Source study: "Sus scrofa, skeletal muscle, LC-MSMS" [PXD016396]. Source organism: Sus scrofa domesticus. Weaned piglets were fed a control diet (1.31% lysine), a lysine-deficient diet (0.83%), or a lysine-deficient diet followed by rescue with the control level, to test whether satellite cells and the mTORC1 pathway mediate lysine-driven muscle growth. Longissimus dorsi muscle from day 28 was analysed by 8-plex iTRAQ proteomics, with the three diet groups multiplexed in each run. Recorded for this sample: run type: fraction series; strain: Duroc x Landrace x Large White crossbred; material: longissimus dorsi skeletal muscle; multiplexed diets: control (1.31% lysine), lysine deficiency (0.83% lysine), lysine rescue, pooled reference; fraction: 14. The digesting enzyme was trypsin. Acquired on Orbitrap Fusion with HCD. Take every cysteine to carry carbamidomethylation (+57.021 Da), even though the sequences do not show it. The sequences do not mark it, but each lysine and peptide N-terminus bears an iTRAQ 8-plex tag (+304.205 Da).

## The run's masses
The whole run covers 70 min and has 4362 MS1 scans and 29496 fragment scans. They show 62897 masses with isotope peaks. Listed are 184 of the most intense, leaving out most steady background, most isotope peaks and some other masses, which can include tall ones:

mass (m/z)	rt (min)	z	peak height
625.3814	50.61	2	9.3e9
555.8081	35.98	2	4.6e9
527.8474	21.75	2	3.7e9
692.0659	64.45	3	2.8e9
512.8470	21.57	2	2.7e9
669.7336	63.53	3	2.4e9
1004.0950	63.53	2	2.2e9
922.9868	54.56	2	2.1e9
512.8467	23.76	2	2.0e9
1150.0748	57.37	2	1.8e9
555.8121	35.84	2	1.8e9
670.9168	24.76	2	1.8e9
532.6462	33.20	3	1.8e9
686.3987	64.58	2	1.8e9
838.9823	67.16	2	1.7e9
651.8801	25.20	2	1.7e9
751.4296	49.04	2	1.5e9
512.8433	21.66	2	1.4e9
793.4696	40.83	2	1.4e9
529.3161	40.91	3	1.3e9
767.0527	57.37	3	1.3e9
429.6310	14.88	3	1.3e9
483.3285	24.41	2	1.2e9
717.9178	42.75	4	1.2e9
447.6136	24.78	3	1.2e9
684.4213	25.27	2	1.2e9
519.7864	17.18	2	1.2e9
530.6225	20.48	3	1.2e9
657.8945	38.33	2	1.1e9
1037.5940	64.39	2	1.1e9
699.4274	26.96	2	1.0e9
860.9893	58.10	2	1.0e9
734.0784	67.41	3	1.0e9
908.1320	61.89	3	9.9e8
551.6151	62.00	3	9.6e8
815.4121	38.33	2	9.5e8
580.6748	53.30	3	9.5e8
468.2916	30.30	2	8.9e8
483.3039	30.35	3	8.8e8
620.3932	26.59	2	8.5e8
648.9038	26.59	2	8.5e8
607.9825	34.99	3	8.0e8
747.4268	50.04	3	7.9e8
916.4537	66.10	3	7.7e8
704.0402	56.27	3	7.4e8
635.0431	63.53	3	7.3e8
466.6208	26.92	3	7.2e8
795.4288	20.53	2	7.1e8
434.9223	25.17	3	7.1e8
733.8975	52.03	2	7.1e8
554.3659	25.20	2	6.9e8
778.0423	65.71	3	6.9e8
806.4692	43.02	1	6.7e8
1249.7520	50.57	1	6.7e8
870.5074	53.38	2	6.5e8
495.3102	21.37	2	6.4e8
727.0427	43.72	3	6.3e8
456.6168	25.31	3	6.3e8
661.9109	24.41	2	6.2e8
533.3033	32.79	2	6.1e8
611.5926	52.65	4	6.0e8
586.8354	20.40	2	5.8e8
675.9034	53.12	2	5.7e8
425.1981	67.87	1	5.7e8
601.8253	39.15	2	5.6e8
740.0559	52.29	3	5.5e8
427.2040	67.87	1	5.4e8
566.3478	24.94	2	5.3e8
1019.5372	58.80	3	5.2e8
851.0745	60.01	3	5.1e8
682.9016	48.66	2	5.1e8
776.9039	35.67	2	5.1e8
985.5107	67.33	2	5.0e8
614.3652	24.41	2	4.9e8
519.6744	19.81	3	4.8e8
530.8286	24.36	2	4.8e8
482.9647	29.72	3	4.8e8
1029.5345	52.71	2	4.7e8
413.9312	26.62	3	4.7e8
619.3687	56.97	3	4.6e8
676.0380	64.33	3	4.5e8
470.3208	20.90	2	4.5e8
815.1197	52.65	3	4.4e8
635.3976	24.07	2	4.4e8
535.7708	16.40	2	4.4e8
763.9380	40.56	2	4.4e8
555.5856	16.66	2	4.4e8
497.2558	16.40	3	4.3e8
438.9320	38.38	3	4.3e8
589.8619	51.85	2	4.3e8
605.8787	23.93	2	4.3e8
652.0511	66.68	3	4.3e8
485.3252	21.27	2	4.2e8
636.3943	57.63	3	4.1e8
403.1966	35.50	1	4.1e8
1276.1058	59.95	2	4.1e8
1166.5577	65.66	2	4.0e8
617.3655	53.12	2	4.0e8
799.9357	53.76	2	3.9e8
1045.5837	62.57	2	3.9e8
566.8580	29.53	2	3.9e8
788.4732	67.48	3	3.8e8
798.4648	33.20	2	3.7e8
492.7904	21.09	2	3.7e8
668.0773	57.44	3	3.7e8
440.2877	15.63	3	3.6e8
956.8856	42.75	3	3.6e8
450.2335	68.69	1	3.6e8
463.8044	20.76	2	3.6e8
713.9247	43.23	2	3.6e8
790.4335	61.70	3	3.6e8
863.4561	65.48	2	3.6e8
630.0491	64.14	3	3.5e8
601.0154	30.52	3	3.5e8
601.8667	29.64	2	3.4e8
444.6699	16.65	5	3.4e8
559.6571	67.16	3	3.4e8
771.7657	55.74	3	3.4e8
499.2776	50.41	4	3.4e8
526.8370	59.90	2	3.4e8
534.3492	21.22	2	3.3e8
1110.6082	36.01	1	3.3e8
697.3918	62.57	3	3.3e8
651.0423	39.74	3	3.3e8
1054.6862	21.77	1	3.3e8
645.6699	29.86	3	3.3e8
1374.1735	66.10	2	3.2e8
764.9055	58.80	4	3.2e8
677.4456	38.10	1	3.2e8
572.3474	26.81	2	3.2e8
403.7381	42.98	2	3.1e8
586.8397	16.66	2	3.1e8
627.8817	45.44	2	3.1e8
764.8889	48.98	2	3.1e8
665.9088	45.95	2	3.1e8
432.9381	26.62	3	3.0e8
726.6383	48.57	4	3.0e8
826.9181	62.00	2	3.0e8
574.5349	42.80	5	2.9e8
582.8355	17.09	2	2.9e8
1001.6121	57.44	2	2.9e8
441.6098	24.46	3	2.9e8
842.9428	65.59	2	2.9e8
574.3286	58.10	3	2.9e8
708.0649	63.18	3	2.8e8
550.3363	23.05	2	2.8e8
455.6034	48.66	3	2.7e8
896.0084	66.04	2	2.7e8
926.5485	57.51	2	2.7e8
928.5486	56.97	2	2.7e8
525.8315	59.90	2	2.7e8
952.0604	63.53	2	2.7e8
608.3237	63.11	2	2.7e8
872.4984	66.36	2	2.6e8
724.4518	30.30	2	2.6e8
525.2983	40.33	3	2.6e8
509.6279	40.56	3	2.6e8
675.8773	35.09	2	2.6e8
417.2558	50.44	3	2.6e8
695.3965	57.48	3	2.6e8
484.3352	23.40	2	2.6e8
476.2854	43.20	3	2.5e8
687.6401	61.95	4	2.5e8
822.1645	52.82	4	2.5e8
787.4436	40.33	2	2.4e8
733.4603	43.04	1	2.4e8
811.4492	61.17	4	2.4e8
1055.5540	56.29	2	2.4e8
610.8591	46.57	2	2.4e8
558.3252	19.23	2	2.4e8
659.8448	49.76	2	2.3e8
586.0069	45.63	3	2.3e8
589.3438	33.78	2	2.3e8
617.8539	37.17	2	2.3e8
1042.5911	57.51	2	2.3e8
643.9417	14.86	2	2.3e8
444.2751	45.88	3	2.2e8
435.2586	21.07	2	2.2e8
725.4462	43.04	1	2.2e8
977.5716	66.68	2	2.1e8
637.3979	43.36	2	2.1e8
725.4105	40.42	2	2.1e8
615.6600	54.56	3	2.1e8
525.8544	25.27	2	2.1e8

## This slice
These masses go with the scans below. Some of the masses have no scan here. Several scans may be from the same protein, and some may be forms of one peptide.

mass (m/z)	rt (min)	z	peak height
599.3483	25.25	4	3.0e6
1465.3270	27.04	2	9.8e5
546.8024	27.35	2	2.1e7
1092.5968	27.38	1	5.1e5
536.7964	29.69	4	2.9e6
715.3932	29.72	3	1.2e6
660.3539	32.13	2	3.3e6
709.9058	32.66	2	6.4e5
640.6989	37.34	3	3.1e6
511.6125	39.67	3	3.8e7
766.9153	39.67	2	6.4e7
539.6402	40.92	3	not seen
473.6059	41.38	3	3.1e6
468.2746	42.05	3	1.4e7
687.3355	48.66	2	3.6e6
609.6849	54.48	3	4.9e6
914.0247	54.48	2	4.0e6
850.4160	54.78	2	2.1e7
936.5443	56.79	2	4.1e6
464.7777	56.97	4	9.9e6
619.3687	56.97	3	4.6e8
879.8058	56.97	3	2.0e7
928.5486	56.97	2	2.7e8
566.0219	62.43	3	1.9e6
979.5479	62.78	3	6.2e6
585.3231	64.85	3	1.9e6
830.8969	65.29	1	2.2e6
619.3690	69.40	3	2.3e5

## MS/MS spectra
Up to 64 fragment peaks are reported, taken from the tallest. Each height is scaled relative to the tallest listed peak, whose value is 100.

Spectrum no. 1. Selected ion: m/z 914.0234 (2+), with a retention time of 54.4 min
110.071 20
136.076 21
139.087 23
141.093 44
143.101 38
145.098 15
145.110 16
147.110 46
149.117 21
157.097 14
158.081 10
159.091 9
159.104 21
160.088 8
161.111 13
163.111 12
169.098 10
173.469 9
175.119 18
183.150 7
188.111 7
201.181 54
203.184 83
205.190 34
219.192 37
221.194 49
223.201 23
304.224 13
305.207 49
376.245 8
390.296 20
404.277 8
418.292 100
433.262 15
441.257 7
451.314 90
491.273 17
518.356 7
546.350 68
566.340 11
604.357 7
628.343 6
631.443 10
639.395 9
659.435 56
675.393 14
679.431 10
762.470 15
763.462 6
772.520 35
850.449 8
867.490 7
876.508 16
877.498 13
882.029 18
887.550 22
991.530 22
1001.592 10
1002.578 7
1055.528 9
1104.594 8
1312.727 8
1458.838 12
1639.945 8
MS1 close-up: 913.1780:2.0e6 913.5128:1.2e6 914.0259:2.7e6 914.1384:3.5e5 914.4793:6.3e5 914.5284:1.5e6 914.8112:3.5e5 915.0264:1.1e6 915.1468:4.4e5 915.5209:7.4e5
Fragment assignments: 390.296 = a1, 418.292 = b1, 451.314 = y1, 518.356 = a2, 546.350 = b2, 566.340 = y2, 631.443 = a3, 659.435 = b3, 679.431 = y3, 772.520 = b4, 876.508 = y5-CH4SO, 882.029 = p-CH4SO 2+, 887.550 = b5, 991.530 = y6-CH4SO, 1001.592 = b6, 1055.528 = y6, 1312.727 = b9-CH4SO
Top candidate: IQLIN(deam)NM(ox)LDK
Chance of being right: 95%

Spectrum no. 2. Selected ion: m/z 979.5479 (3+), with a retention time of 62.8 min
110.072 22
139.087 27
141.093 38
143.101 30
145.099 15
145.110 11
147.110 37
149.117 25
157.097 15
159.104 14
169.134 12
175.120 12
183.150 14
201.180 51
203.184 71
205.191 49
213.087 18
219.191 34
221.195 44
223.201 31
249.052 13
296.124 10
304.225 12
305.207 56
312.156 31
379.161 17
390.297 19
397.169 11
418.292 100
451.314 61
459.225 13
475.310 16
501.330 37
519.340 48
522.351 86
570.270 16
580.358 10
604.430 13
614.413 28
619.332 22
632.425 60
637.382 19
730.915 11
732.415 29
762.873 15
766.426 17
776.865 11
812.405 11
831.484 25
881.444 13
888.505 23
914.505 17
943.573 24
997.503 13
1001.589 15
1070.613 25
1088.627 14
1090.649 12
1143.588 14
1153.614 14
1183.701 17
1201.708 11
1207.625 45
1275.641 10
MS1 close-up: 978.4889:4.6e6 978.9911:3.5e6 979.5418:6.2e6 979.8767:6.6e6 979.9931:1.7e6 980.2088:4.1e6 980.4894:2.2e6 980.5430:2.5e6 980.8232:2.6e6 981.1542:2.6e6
Fragment assignments: 312.156 = int PVD, 390.297 = a1, 418.292 = b1, 451.314 = y1, 501.330 = b2-H2O, 519.340 = b2, 522.351 = y2, 604.430 = a3, 614.413 = b3-H2O, 632.425 = b3, 637.382 = y3, 730.915 = y7 2+, 766.426 = y4, 881.444 = y5, 943.573 = b6, 1090.649 = b7
Top candidate: ITLPVDFVTADKFDEN(deam)AK
Chance of being right: 99%

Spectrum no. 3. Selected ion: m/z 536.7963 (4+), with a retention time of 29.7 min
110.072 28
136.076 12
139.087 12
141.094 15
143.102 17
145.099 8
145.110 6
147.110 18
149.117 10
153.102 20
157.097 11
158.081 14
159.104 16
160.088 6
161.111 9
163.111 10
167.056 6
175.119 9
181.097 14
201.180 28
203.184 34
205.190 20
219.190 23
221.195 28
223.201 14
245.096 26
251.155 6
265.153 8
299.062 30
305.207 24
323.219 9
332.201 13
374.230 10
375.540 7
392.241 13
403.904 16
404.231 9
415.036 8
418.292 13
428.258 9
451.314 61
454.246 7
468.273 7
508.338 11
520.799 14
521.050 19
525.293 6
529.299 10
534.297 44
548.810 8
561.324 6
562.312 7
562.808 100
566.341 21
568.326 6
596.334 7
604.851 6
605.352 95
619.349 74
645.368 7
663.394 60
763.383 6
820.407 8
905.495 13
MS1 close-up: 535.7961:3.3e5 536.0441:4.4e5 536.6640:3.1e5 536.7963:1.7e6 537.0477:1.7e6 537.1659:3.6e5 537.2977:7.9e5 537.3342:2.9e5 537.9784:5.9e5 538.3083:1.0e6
Fragment assignments: 110.072 = immonium H, 265.153 = b2 2+, 332.201 = y3 2+, 375.540 = b8 3+, 392.241 = b1, 428.258 = b5 2+, 451.314 = y1, 454.246 = y5 2+, 468.273 = b6-NH3 2+, 520.799 = p-CH4SO 4+, 521.050 = p-CH4SO 4+ isotope, 525.293 = b7-H2O 2+, 529.299 = b2, 534.297 = b7 2+, 562.808 = b8 2+, 566.341 = y2, 619.349 = b9 2+, 663.394 = y3
Top candidate: SHLGRPDGIPM(ox)PDK
Chance of being right: 75%
Alternative assignments: SHLGRPDGIP(ox)MPDK, 25%

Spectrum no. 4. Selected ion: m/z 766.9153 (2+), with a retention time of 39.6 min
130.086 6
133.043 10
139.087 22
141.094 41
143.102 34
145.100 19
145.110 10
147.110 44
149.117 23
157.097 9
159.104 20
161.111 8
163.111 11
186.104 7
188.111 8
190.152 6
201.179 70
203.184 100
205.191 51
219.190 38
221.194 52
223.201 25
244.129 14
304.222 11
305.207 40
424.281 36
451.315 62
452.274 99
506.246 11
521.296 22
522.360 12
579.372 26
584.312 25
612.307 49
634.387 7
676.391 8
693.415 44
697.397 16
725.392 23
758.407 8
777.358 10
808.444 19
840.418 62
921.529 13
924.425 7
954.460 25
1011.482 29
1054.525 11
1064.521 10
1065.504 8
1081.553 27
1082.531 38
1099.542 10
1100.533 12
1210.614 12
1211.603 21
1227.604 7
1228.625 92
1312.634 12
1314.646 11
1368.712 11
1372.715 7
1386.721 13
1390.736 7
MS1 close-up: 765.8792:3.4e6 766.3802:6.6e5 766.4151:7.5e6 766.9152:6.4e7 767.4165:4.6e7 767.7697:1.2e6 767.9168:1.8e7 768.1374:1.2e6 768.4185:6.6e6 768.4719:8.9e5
Fragment assignments: 133.043 = immonium C(cam), 424.281 = a1, 451.315 = y1, 452.274 = b1, 579.372 = y3, 584.312 = a2, 612.307 = b2, 676.391 = y4-NH3, 693.415 = y4, 697.397 = a3, 725.392 = b3, 758.407 = p-NH3 2+, 808.444 = y5, 840.418 = b4, 921.529 = y6, 954.460 = b5, 1011.482 = b6, 1065.504 = b7-NH3, 1081.553 = y7
Top candidate: FCLDNGAK
Chance of being right: 99%

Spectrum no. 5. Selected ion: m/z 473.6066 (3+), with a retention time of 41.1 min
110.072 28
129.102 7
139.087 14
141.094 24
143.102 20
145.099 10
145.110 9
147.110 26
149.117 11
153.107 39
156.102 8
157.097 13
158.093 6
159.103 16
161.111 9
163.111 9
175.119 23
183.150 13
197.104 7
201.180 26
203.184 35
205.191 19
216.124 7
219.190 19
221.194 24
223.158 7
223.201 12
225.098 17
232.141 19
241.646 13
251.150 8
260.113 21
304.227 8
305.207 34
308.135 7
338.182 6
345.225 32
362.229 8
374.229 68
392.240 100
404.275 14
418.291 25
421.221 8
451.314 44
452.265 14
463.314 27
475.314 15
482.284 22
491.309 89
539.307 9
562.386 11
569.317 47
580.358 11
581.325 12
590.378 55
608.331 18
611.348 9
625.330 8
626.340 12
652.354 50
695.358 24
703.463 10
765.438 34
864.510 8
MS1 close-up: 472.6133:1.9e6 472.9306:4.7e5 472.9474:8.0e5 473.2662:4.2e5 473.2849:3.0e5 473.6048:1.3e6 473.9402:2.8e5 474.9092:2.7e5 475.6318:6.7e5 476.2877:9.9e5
Fragment assignments: 110.072 = immonium H, 158.093 = y1-NH3, 175.119 = y1, 232.141 = y2, 241.646 = y4 2+, 338.182 = int SHL, 345.225 = y3, 463.314 = a2, 482.284 = y4, 491.309 = b2, 562.386 = a3, 569.317 = y5, 590.378 = b3, 652.354 = y6-CH4SO, 703.463 = b4, 765.438 = y7-CH4SO, 864.510 = y8-CH4SO
Top candidate: SVVLM(ox)SHLGR
Chance of being right: 99%

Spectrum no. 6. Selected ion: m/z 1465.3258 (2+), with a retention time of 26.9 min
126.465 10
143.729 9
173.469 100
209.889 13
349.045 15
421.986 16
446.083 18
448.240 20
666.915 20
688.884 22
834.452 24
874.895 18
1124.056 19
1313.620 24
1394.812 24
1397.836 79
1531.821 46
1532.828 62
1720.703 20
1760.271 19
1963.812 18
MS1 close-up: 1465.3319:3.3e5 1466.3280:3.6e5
Fragment assignments: 834.452 = b5-H2O, 1397.836 = b7, 1531.821 = y10, 1532.828 = y10 isotope
Top candidate: VNNGYKIWHYTGSVLHK with an M+1 precursor
Chance of being right: 60%

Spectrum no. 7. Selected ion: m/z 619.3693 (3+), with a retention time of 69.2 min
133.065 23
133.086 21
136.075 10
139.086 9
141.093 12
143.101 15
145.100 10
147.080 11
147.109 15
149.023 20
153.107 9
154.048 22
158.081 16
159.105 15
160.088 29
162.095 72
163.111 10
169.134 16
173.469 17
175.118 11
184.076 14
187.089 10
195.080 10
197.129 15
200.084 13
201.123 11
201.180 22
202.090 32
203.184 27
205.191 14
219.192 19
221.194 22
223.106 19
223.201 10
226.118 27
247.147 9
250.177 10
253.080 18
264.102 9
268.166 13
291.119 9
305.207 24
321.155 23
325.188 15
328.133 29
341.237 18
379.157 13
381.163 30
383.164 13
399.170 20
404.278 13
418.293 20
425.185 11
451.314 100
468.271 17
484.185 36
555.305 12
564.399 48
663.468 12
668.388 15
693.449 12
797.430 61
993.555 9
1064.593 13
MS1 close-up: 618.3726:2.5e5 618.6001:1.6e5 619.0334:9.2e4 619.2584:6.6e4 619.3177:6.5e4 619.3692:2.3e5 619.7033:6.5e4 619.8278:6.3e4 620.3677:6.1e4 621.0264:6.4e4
Fragment assignments: 136.075 = immonium Y, 268.166 = int PVA, 451.314 = y1, 468.271 = b1, 555.305 = b2, 564.399 = y2, 668.388 = b3, 693.449 = y3, 797.430 = b4, 993.555 = b6, 1064.593 = b7
Top candidate: YSLEPVAVELK
Chance of being right: 99%

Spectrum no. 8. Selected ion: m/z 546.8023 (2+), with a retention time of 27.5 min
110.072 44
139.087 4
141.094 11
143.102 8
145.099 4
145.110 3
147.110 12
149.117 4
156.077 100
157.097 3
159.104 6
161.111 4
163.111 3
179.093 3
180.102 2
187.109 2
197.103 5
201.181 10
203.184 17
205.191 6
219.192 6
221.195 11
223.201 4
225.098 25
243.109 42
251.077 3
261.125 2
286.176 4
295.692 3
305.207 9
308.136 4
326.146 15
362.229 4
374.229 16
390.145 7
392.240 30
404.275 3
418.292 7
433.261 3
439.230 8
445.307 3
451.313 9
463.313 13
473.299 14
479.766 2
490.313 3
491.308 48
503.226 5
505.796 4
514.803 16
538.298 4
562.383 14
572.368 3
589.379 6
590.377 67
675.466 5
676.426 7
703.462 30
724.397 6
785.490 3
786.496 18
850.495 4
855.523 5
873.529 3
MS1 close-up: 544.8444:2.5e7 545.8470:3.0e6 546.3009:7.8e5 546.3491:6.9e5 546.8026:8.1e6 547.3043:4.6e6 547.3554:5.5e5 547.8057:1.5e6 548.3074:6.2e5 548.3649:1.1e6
Compared with scan 5, this peptide measures about 326.21 Da lighter. Shared peaks include that scan's b2, b3 and b4. Shifted by that mass: scan 5's y4 to 156.077 (y1 here), y5 to 243.109 (y2 here).
Fragment assignments: 110.072 = immonium H, 156.077 = y1, 225.098 = y2-H2O, 243.109 = y2, 261.125 = int LM(ox), 326.146 = y3-CH4SO, 390.145 = y3, 392.240 = b1, 439.230 = y4-CH4SO, 463.313 = a2, 473.299 = b2-H2O, 491.308 = b2, 503.226 = y4, 514.803 = p-CH4SO 2+, 538.298 = p-NH3 2+, 562.383 = a3, 572.368 = b3-H2O, 590.377 = b3, 675.466 = a4, 703.462 = b4, 786.496 = b5-CH4SO, 850.495 = b5, 873.529 = b6-CH4SO
Top candidate: SVVLM(ox)SH
Chance of being right: 99%

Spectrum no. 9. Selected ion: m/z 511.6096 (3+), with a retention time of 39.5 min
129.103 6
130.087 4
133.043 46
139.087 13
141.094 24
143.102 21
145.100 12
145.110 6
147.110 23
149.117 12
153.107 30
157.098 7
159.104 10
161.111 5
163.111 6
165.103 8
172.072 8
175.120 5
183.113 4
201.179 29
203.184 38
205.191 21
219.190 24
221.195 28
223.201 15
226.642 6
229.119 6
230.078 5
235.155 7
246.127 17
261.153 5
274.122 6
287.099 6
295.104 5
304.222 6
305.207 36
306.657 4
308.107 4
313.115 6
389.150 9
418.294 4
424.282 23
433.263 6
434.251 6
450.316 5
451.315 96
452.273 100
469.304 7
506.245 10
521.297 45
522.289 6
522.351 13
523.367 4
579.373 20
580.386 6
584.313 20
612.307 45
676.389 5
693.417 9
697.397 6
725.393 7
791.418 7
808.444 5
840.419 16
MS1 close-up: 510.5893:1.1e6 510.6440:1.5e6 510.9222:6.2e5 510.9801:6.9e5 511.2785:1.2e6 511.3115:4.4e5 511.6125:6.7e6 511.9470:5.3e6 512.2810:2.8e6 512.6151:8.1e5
The same neutral mass as scan 4, at another charge and at about the same time. The peaks in common include that scan's b1, b2, b3, b4, y1, y3, y4 and y5.
Fragment assignments: 133.043 = immonium C(cam), 287.099 = int DNG, 389.150 = int CLD, 424.282 = a1, 451.315 = y1, 452.273 = b1, 522.351 = y2, 579.373 = y3, 584.313 = a2, 612.307 = b2, 676.389 = y4-NH3, 693.417 = y4, 697.397 = a3, 725.393 = b3, 791.418 = y5-NH3, 808.444 = y5, 840.419 = b4
Top candidate: FCLDNGAK
Chance of being right: 90%

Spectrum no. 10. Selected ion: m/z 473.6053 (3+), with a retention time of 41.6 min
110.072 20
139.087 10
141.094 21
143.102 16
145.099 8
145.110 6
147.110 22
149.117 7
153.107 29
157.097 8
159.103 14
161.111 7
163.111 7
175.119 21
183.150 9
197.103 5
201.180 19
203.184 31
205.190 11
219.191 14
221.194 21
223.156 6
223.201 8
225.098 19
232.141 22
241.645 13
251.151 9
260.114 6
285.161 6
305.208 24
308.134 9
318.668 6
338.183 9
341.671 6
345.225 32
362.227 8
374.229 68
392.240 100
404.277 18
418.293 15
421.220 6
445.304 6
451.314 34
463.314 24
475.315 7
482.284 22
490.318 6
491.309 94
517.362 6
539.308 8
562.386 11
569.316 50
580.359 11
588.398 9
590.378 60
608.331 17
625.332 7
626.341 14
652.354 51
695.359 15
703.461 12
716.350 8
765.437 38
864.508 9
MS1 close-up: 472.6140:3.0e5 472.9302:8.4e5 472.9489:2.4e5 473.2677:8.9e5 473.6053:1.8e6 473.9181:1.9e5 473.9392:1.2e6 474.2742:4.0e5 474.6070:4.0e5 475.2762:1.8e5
Same precursor as scan 5 and at about the same time. Shared peaks include scan 5's b3, b4, y1, y2, y3, y4, y4 2+ and y5.
Fragment assignments: 110.072 = immonium H, 175.119 = y1, 197.103 = int SH-CO, 223.156 = int HL-CO, 225.098 = int SH, 232.141 = y2, 241.645 = y4 2+, 251.151 = int HL, 285.161 = y5 2+, 338.183 = int SHL, 345.225 = y3, 392.240 = b1, 463.314 = a2, 482.284 = y4, 491.309 = b2, 562.386 = a3, 569.316 = y5, 590.378 = b3, 652.354 = y6-CH4SO, 703.461 = b4, 716.350 = y6, 765.437 = y7-CH4SO, 864.508 = y8-CH4SO
Top candidate: SVVLM(ox)SHLGR
Chance of being right: 99%

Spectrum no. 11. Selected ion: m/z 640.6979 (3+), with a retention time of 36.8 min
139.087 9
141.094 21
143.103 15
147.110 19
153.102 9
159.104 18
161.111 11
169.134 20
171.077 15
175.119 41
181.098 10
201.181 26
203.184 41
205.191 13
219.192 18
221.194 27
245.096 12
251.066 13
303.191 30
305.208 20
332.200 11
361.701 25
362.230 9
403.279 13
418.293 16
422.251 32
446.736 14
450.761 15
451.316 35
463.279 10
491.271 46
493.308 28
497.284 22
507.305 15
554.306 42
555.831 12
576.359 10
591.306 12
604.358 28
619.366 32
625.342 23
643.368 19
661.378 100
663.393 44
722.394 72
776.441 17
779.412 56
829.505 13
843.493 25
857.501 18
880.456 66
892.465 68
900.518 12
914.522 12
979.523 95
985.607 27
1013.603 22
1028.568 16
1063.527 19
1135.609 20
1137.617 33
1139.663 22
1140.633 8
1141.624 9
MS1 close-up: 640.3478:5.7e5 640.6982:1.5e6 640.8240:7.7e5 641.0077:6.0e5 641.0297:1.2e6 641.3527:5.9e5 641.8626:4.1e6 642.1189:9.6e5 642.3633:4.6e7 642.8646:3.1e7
Fragment assignments: 332.200 = y3 2+, 418.293 = b1, 422.251 = b5 2+, 450.761 = b6 2+, 451.316 = y1, 507.305 = b7 2+, 555.831 = b8 2+, 619.366 = p-CH4SO 3+, 663.393 = y3, 843.493 = b5, 900.518 = b6, 985.607 = a7, 1013.603 = b7
Top candidate: LGRPDGIPM(ox)PDK
Chance of being right: 70%

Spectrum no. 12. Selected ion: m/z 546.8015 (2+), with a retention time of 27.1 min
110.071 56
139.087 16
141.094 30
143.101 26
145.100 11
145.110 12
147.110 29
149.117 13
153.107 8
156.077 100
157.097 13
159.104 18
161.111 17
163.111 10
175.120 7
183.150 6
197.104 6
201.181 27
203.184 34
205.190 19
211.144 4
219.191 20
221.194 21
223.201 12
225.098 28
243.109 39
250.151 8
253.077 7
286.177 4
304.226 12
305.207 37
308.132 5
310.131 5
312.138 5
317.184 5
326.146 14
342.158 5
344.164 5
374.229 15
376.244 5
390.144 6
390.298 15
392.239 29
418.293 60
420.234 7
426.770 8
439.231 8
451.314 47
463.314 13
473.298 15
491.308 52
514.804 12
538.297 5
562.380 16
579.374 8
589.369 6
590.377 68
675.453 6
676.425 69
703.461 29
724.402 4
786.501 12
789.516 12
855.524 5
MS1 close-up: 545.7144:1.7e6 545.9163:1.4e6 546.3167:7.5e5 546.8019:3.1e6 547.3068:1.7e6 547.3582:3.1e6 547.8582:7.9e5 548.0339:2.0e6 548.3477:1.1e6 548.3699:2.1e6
Same precursor as scan 8 and at about the same time. Shared peaks include scan 8's b1, b2, b3, b4, y1, y2 and y3.
Fragment assignments: 110.071 = immonium H, 156.077 = y1, 225.098 = y2-H2O, 243.109 = y2, 326.146 = y3-CH4SO, 390.144 = y3, 392.239 = b1, 439.231 = y4-CH4SO, 463.314 = a2, 473.298 = b2-H2O, 491.308 = b2, 514.804 = p-CH4SO 2+, 538.297 = p-NH3 2+, 562.380 = a3, 590.377 = b3, 703.461 = b4, 786.501 = b5-CH4SO
Top candidate: SVVLM(ox)SH
Chance of being right: 99%

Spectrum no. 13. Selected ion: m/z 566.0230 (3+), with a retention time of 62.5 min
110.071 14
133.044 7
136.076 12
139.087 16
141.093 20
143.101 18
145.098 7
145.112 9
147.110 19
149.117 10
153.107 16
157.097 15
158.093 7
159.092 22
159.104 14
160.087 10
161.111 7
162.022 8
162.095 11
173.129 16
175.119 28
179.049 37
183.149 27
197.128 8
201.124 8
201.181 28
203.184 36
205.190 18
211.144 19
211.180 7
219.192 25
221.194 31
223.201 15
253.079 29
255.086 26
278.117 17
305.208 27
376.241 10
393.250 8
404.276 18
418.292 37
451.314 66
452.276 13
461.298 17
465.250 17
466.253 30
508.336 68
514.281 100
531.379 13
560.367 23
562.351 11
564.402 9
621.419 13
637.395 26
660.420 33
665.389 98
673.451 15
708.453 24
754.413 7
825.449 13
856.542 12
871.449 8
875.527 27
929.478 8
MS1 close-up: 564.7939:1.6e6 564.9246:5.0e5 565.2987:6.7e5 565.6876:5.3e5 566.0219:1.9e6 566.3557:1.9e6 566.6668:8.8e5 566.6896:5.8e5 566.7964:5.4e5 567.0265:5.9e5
Fragment assignments: 305.208 = whole tag, 451.314 = y1, 452.276 = b1, 508.336 = y2, 621.419 = y3, 637.395 = a4, 665.389 = b4, 708.453 = y4, 875.527 = b6
Top candidate: FGGVPLISLGK
Chance of being right: 99%

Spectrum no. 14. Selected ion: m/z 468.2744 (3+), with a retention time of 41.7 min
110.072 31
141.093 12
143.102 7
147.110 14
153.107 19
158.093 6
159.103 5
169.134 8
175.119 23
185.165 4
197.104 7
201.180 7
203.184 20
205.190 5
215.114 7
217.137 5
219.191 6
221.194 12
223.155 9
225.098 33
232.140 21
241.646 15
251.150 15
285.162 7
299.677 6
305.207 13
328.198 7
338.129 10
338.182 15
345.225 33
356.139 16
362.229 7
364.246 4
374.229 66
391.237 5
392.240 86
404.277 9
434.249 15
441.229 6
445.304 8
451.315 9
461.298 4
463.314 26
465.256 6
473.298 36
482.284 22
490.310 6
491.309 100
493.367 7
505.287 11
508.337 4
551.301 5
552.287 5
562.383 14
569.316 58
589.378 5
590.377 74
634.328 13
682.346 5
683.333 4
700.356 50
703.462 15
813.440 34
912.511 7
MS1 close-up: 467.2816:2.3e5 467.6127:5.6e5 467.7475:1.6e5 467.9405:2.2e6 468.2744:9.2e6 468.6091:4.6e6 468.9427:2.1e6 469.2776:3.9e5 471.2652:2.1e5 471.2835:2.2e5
Compared with scan 10, this peptide measures about 15.99 Da lighter. The peaks in common include scan 10's b4, y1, y2, y3, y4, y4 2+, y5 and y5 2+. Shifted by that mass: that scan's y6 to 700.356.
Fragment assignments: 110.072 = immonium H, 158.093 = y1-NH3, 175.119 = y1, 197.104 = int SH-CO, 215.114 = y2-NH3, 223.155 = int HL-CO, 225.098 = int SH, 232.140 = y2, 241.646 = y4 2+, 251.150 = int HL, 285.162 = y5 2+, 328.198 = y3-NH3, 338.129 = int MSH-H2O, 338.182 = int SHL, 345.225 = y3, 356.139 = int MSH, 364.246 = a1, 463.314 = a2, 465.256 = y4-NH3, 473.298 = b2-H2O, 482.284 = y4, 491.309 = b2, 551.301 = y5-H2O, 552.287 = y5-NH3, 562.383 = a3, 569.316 = y5, 590.377 = b3, 682.346 = y6-H2O, 683.333 = y6-NH3, 700.356 = y6, 703.462 = b4, 813.440 = y7, 912.511 = y8
Top candidate: SVVLMSHLGR
Chance of being right: 99%

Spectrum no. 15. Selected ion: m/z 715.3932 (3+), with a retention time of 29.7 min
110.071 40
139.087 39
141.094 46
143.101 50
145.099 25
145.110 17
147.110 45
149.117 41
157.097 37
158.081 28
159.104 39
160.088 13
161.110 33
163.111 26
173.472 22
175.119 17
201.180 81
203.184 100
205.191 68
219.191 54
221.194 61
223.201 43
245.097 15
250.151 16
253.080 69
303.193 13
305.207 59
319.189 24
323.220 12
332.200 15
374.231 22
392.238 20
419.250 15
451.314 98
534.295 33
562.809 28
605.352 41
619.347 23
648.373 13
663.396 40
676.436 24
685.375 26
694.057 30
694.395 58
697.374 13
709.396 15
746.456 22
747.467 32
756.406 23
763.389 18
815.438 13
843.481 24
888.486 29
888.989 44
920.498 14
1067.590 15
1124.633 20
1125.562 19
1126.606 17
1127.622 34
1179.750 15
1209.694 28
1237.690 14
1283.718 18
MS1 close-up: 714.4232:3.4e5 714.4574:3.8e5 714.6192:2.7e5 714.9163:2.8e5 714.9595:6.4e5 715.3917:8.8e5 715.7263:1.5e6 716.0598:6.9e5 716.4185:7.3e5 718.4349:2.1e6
Fragment assignments: 110.071 = immonium H, 332.200 = y3 2+, 392.238 = b1, 419.250 = b5-H2O 2+, 451.314 = y1, 534.295 = b7 2+, 562.809 = b8 2+, 619.347 = b9 2+, 663.396 = y3, 694.057 = p-CH4SO 3+, 694.395 = p-CH4SO 3+ isotope, 709.396 = p-H2O 3+, 843.481 = y5-CH4SO, 1067.590 = b7, 1209.694 = a9, 1237.690 = b9
Top candidate: SHLGRPDGIPM(ox)PDK
Chance of being right: 50%
Alternative assignments: SHLGRPDGIP(ox)MPDK, 5%

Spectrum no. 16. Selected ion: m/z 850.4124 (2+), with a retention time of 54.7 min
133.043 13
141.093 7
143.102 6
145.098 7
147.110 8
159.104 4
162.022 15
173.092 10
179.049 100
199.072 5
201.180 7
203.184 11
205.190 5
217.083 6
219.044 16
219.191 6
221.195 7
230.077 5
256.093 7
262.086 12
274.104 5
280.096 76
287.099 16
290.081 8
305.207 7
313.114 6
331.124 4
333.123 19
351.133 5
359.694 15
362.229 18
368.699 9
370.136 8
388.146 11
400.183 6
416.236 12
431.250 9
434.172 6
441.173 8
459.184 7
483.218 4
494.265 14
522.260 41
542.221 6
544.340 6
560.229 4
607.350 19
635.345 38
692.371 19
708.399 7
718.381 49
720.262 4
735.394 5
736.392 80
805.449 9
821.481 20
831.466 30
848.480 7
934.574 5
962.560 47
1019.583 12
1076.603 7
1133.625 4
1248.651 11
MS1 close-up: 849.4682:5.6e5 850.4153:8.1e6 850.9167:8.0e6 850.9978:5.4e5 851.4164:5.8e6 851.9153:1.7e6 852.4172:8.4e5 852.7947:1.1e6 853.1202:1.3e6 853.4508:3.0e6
Fragment assignments: 133.043 = immonium C(cam), 145.098 = int TA-CO, 173.092 = int TA, 179.049 = y1, 199.072 = int DT-H2O, 217.083 = int DT, 230.077 = int GGD, 256.093 = int GDT-H2O, 262.086 = y2-H2O, 274.104 = int GDT, 280.096 = y2, 287.099 = int GGGD, 331.124 = int GGDT, 333.123 = y3-H2O, 351.133 = y3, 362.229 = b1, 434.172 = y4-H2O, 494.265 = a2, 522.260 = b2, 607.350 = a3, 635.345 = b3, 708.399 = a4, 718.381 = b4-H2O, 720.262 = y8-H2O, 736.392 = b4, 831.466 = b5-H2O, 962.560 = b6, 1019.583 = b7, 1076.603 = b8, 1133.625 = b9, 1248.651 = b10
Top candidate: GCITIIGGGDTATC
Chance of being right: 99%

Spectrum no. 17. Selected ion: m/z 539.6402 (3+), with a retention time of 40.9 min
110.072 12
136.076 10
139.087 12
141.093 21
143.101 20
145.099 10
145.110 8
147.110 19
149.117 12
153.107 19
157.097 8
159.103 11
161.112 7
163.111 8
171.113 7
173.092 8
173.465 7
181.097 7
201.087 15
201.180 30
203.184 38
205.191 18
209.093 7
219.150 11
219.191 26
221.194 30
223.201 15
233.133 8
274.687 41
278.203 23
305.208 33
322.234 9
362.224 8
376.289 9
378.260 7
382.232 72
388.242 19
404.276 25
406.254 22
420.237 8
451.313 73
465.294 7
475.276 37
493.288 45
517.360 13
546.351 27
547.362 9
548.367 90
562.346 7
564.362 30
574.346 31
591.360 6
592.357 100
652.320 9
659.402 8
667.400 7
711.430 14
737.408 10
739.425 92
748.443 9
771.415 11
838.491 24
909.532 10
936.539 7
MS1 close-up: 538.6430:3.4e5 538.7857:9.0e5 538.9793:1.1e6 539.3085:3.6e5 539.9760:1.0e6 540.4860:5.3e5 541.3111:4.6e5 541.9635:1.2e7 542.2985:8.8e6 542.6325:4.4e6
Fragment assignments: none made
Top candidate: unassigned

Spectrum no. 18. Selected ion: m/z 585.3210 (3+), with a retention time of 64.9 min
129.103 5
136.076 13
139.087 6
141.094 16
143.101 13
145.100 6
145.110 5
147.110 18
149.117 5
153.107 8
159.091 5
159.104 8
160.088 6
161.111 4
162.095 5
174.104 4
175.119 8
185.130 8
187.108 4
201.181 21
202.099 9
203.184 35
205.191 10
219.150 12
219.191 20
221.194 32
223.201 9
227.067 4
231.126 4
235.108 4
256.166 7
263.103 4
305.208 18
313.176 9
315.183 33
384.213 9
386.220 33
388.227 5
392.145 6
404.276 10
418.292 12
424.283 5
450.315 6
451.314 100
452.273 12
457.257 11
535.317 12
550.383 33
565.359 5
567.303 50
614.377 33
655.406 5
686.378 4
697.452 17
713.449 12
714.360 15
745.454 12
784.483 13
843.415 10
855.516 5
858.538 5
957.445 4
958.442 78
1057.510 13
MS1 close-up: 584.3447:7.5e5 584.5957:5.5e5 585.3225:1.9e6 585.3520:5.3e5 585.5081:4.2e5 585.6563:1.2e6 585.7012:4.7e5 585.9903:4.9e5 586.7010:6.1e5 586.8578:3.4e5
Fragment assignments: 392.145 = int DFE, 424.283 = a1, 451.314 = y1, 452.273 = b1, 550.383 = y2, 567.303 = b2, 686.378 = a3, 697.452 = y3, 843.415 = b4, 958.442 = b5, 1057.510 = b6
Top candidate: FDFEDVFVK
Chance of being right: 99%

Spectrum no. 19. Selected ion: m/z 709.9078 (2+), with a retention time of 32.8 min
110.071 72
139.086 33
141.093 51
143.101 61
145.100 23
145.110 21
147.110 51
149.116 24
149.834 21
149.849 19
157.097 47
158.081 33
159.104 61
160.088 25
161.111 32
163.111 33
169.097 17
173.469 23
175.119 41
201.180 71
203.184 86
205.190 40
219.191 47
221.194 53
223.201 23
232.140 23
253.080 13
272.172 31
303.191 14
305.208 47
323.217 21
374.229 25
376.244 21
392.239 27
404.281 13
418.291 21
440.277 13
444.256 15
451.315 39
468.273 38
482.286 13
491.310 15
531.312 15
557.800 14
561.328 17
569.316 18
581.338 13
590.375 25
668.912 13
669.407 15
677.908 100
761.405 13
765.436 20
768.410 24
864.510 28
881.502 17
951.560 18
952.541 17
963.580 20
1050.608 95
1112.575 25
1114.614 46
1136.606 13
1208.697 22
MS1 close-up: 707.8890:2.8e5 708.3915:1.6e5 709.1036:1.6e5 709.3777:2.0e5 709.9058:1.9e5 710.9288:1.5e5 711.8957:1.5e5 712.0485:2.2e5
The same neutral mass as scan 5, in a different charge state, but 8 min earlier. Recurring here: that scan's b2, b3, y1, y2, y4 and y5.
Fragment assignments: 110.071 = immonium H, 175.119 = y1, 232.140 = y2, 392.239 = b1, 482.286 = y4, 491.310 = b2, 569.316 = y5, 590.375 = b3, 677.908 = p-CH4SO 2+, 765.436 = y7-CH4SO
Top candidate: SVVLM(ox)SHLGR
Chance of being right: 80%

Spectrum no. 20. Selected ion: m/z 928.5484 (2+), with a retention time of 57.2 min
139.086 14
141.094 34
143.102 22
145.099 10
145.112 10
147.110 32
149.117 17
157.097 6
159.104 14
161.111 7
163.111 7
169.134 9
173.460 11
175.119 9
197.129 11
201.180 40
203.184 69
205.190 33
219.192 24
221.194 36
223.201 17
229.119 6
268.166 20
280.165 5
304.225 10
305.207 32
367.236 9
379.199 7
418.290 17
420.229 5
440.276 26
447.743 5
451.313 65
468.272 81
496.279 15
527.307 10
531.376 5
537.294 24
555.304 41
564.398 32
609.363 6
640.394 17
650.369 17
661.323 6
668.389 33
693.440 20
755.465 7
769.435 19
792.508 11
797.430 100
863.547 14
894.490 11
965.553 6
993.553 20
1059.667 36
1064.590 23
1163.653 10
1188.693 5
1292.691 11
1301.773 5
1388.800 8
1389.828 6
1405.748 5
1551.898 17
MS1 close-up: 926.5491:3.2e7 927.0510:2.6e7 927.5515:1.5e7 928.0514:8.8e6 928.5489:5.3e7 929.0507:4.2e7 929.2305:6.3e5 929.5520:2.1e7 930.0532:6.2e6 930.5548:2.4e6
Same neutral mass as scan 7, at another charge, but 12 min earlier. The peaks in common include that scan's b2, b3, b4, b6, b7, y1, y2 and y3.
Fragment assignments: 169.134 = int PV-CO, 197.129 = int PV, 268.166 = int PVA, 440.276 = a1, 451.313 = y1, 468.272 = b1, 527.307 = a2, 537.294 = b2-H2O, 555.304 = b2, 564.398 = y2, 640.394 = a3, 650.369 = b3-H2O, 668.389 = b3, 693.440 = y3, 769.435 = a4, 792.508 = y4, 797.430 = b4, 863.547 = y5, 894.490 = b5, 965.553 = a6, 993.553 = b6, 1059.667 = y7, 1064.590 = b7, 1163.653 = b8, 1188.693 = y8, 1292.691 = b9, 1301.773 = y9, 1388.800 = y10
Top candidate: YSLEPVAVELK
Chance of being right: 99%

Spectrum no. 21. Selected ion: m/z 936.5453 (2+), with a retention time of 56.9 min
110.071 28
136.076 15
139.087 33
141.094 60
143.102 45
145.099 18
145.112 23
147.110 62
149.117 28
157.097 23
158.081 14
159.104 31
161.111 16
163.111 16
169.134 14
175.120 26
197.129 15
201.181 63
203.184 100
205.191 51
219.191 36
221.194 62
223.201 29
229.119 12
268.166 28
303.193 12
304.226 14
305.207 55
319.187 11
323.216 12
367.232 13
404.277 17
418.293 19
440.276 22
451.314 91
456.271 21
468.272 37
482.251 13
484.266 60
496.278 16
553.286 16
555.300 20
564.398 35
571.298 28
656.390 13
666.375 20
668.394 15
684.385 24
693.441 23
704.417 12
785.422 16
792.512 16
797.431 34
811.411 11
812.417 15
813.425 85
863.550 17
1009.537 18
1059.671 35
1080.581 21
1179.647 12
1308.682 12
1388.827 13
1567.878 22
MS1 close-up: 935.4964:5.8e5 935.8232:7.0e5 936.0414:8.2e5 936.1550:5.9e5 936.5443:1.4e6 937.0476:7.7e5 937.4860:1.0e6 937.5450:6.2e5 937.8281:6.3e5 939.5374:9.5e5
Fragment assignments: none made
Top candidate: none found

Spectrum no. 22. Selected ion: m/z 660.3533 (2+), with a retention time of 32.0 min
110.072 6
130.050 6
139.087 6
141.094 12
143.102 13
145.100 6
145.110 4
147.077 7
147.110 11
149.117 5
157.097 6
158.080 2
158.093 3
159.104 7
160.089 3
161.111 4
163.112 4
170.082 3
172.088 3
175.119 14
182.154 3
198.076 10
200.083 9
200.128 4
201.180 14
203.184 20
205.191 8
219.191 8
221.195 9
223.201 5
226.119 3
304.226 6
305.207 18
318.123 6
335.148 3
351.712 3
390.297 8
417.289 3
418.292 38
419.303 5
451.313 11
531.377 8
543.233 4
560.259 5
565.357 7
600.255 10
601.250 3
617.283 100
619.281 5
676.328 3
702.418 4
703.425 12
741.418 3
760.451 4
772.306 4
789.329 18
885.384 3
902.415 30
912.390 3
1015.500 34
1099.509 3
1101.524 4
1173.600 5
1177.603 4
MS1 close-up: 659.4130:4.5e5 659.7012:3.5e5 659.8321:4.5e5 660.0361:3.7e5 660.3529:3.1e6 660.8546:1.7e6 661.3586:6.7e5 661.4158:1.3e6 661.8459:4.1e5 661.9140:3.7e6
Fragment assignments: 158.093 = y1-NH3, 175.119 = y1, 226.119 = int PQ, 318.123 = y2-NH3, 335.148 = y2, 390.297 = a1, 418.292 = b1, 531.377 = b2, 543.233 = y4-NH3, 560.259 = y4, 600.255 = y5-NH3, 617.283 = y5, 703.425 = b4, 760.451 = b5, 772.306 = y7-NH3, 789.329 = y7, 885.384 = y8-NH3, 902.415 = y8
Top candidate: IIGDGPQCR
Chance of being right: 99%

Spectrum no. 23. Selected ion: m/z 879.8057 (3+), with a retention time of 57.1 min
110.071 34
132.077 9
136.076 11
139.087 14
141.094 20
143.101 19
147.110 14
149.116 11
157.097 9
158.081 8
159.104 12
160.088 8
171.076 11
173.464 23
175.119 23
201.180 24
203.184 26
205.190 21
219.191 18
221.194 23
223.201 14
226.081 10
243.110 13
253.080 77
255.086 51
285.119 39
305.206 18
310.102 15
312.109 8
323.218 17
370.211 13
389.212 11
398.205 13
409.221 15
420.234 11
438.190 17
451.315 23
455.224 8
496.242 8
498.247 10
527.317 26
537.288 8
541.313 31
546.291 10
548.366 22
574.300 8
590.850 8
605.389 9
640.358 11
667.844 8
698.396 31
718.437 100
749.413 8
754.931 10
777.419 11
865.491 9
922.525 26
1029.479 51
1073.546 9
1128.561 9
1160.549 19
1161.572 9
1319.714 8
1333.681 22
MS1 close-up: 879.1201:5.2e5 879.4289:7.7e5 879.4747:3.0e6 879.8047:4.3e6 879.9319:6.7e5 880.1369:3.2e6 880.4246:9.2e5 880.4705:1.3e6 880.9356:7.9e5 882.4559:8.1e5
Fragment assignments: none made
Top candidate: unidentified

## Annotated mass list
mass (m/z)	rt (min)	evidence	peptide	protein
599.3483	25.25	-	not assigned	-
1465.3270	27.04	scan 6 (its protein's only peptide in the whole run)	VNNGYKIWHYTGSVLHK with an M+1 precursor (uncertain)	EIF2A, if the peptide is right (rests on one peptide)
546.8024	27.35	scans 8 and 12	SVVLM(ox)SH	PGK1 (or a close relative)
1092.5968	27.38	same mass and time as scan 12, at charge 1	SVVLM(ox)SH	PGK1 (or a close relative)
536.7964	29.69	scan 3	SHLGRPDGIPM(ox)PDK (site uncertain)	PGK1
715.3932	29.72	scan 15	SHLGRPDGIPM(ox)PDK (uncertain)	PGK1, if the peptide is right
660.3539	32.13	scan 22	IIGDGPQCR	KPNA4
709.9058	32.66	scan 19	SVVLM(ox)SHLGR (uncertain)	PGK1 (or a close relative), if the peptide is right
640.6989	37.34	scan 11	LGRPDGIPM(ox)PDK (uncertain)	PGK1, if the peptide is right
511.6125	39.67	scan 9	FCLDNGAK	PGK1
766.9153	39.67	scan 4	FCLDNGAK	PGK1
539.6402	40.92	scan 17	not assigned	-
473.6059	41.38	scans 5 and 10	SVVLM(ox)SHLGR	PGK1 (or a close relative)
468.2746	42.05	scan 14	SVVLMSHLGR	PGK1 (or a close relative)
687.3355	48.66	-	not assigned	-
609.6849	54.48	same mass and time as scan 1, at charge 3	IQLIN(deam)NM(ox)LDK	PGK1
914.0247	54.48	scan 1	IQLIN(deam)NM(ox)LDK	PGK1
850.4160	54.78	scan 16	GCITIIGGGDTATC	PGK1 (or a close relative)
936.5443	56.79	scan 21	not assigned	-
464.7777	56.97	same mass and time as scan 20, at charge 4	YSLEPVAVELK	PGK1
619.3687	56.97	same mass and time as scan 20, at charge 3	YSLEPVAVELK	PGK1
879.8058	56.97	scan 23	not assigned	-
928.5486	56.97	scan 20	YSLEPVAVELK	PGK1
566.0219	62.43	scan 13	FGGVPLISLGK	NDUFA9
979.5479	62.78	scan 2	ITLPVDFVTADKFDEN(deam)AK	PGK1
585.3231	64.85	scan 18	FDFEDVFVK	NDUFA9
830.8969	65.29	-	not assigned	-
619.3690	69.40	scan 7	YSLEPVAVELK	PGK1

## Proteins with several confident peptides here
- Scans 1, 2, 3, 4, 5, 7, 8, 9, 10, 12, 14, 16 and 20: 8 peptides of Phosphoglycerate kinase 1 (PGK1, Q7SIB7). These scans cover residues 49-86, 221-230, 280-297 and 366-379 of its 417 residues. 3 of the peptides could also come from a close relative. Scans 11, 15 and 19 may belong here too.
- Scans 13 and 18: 2 peptides of NADH dehydrogenase [ubiquinone] 1 alpha subcomplex subunit 9, mitochondrial (NDUFA9, A0A287AE88). These scans cover residues 139-147 and 223-233 of its 407 residues.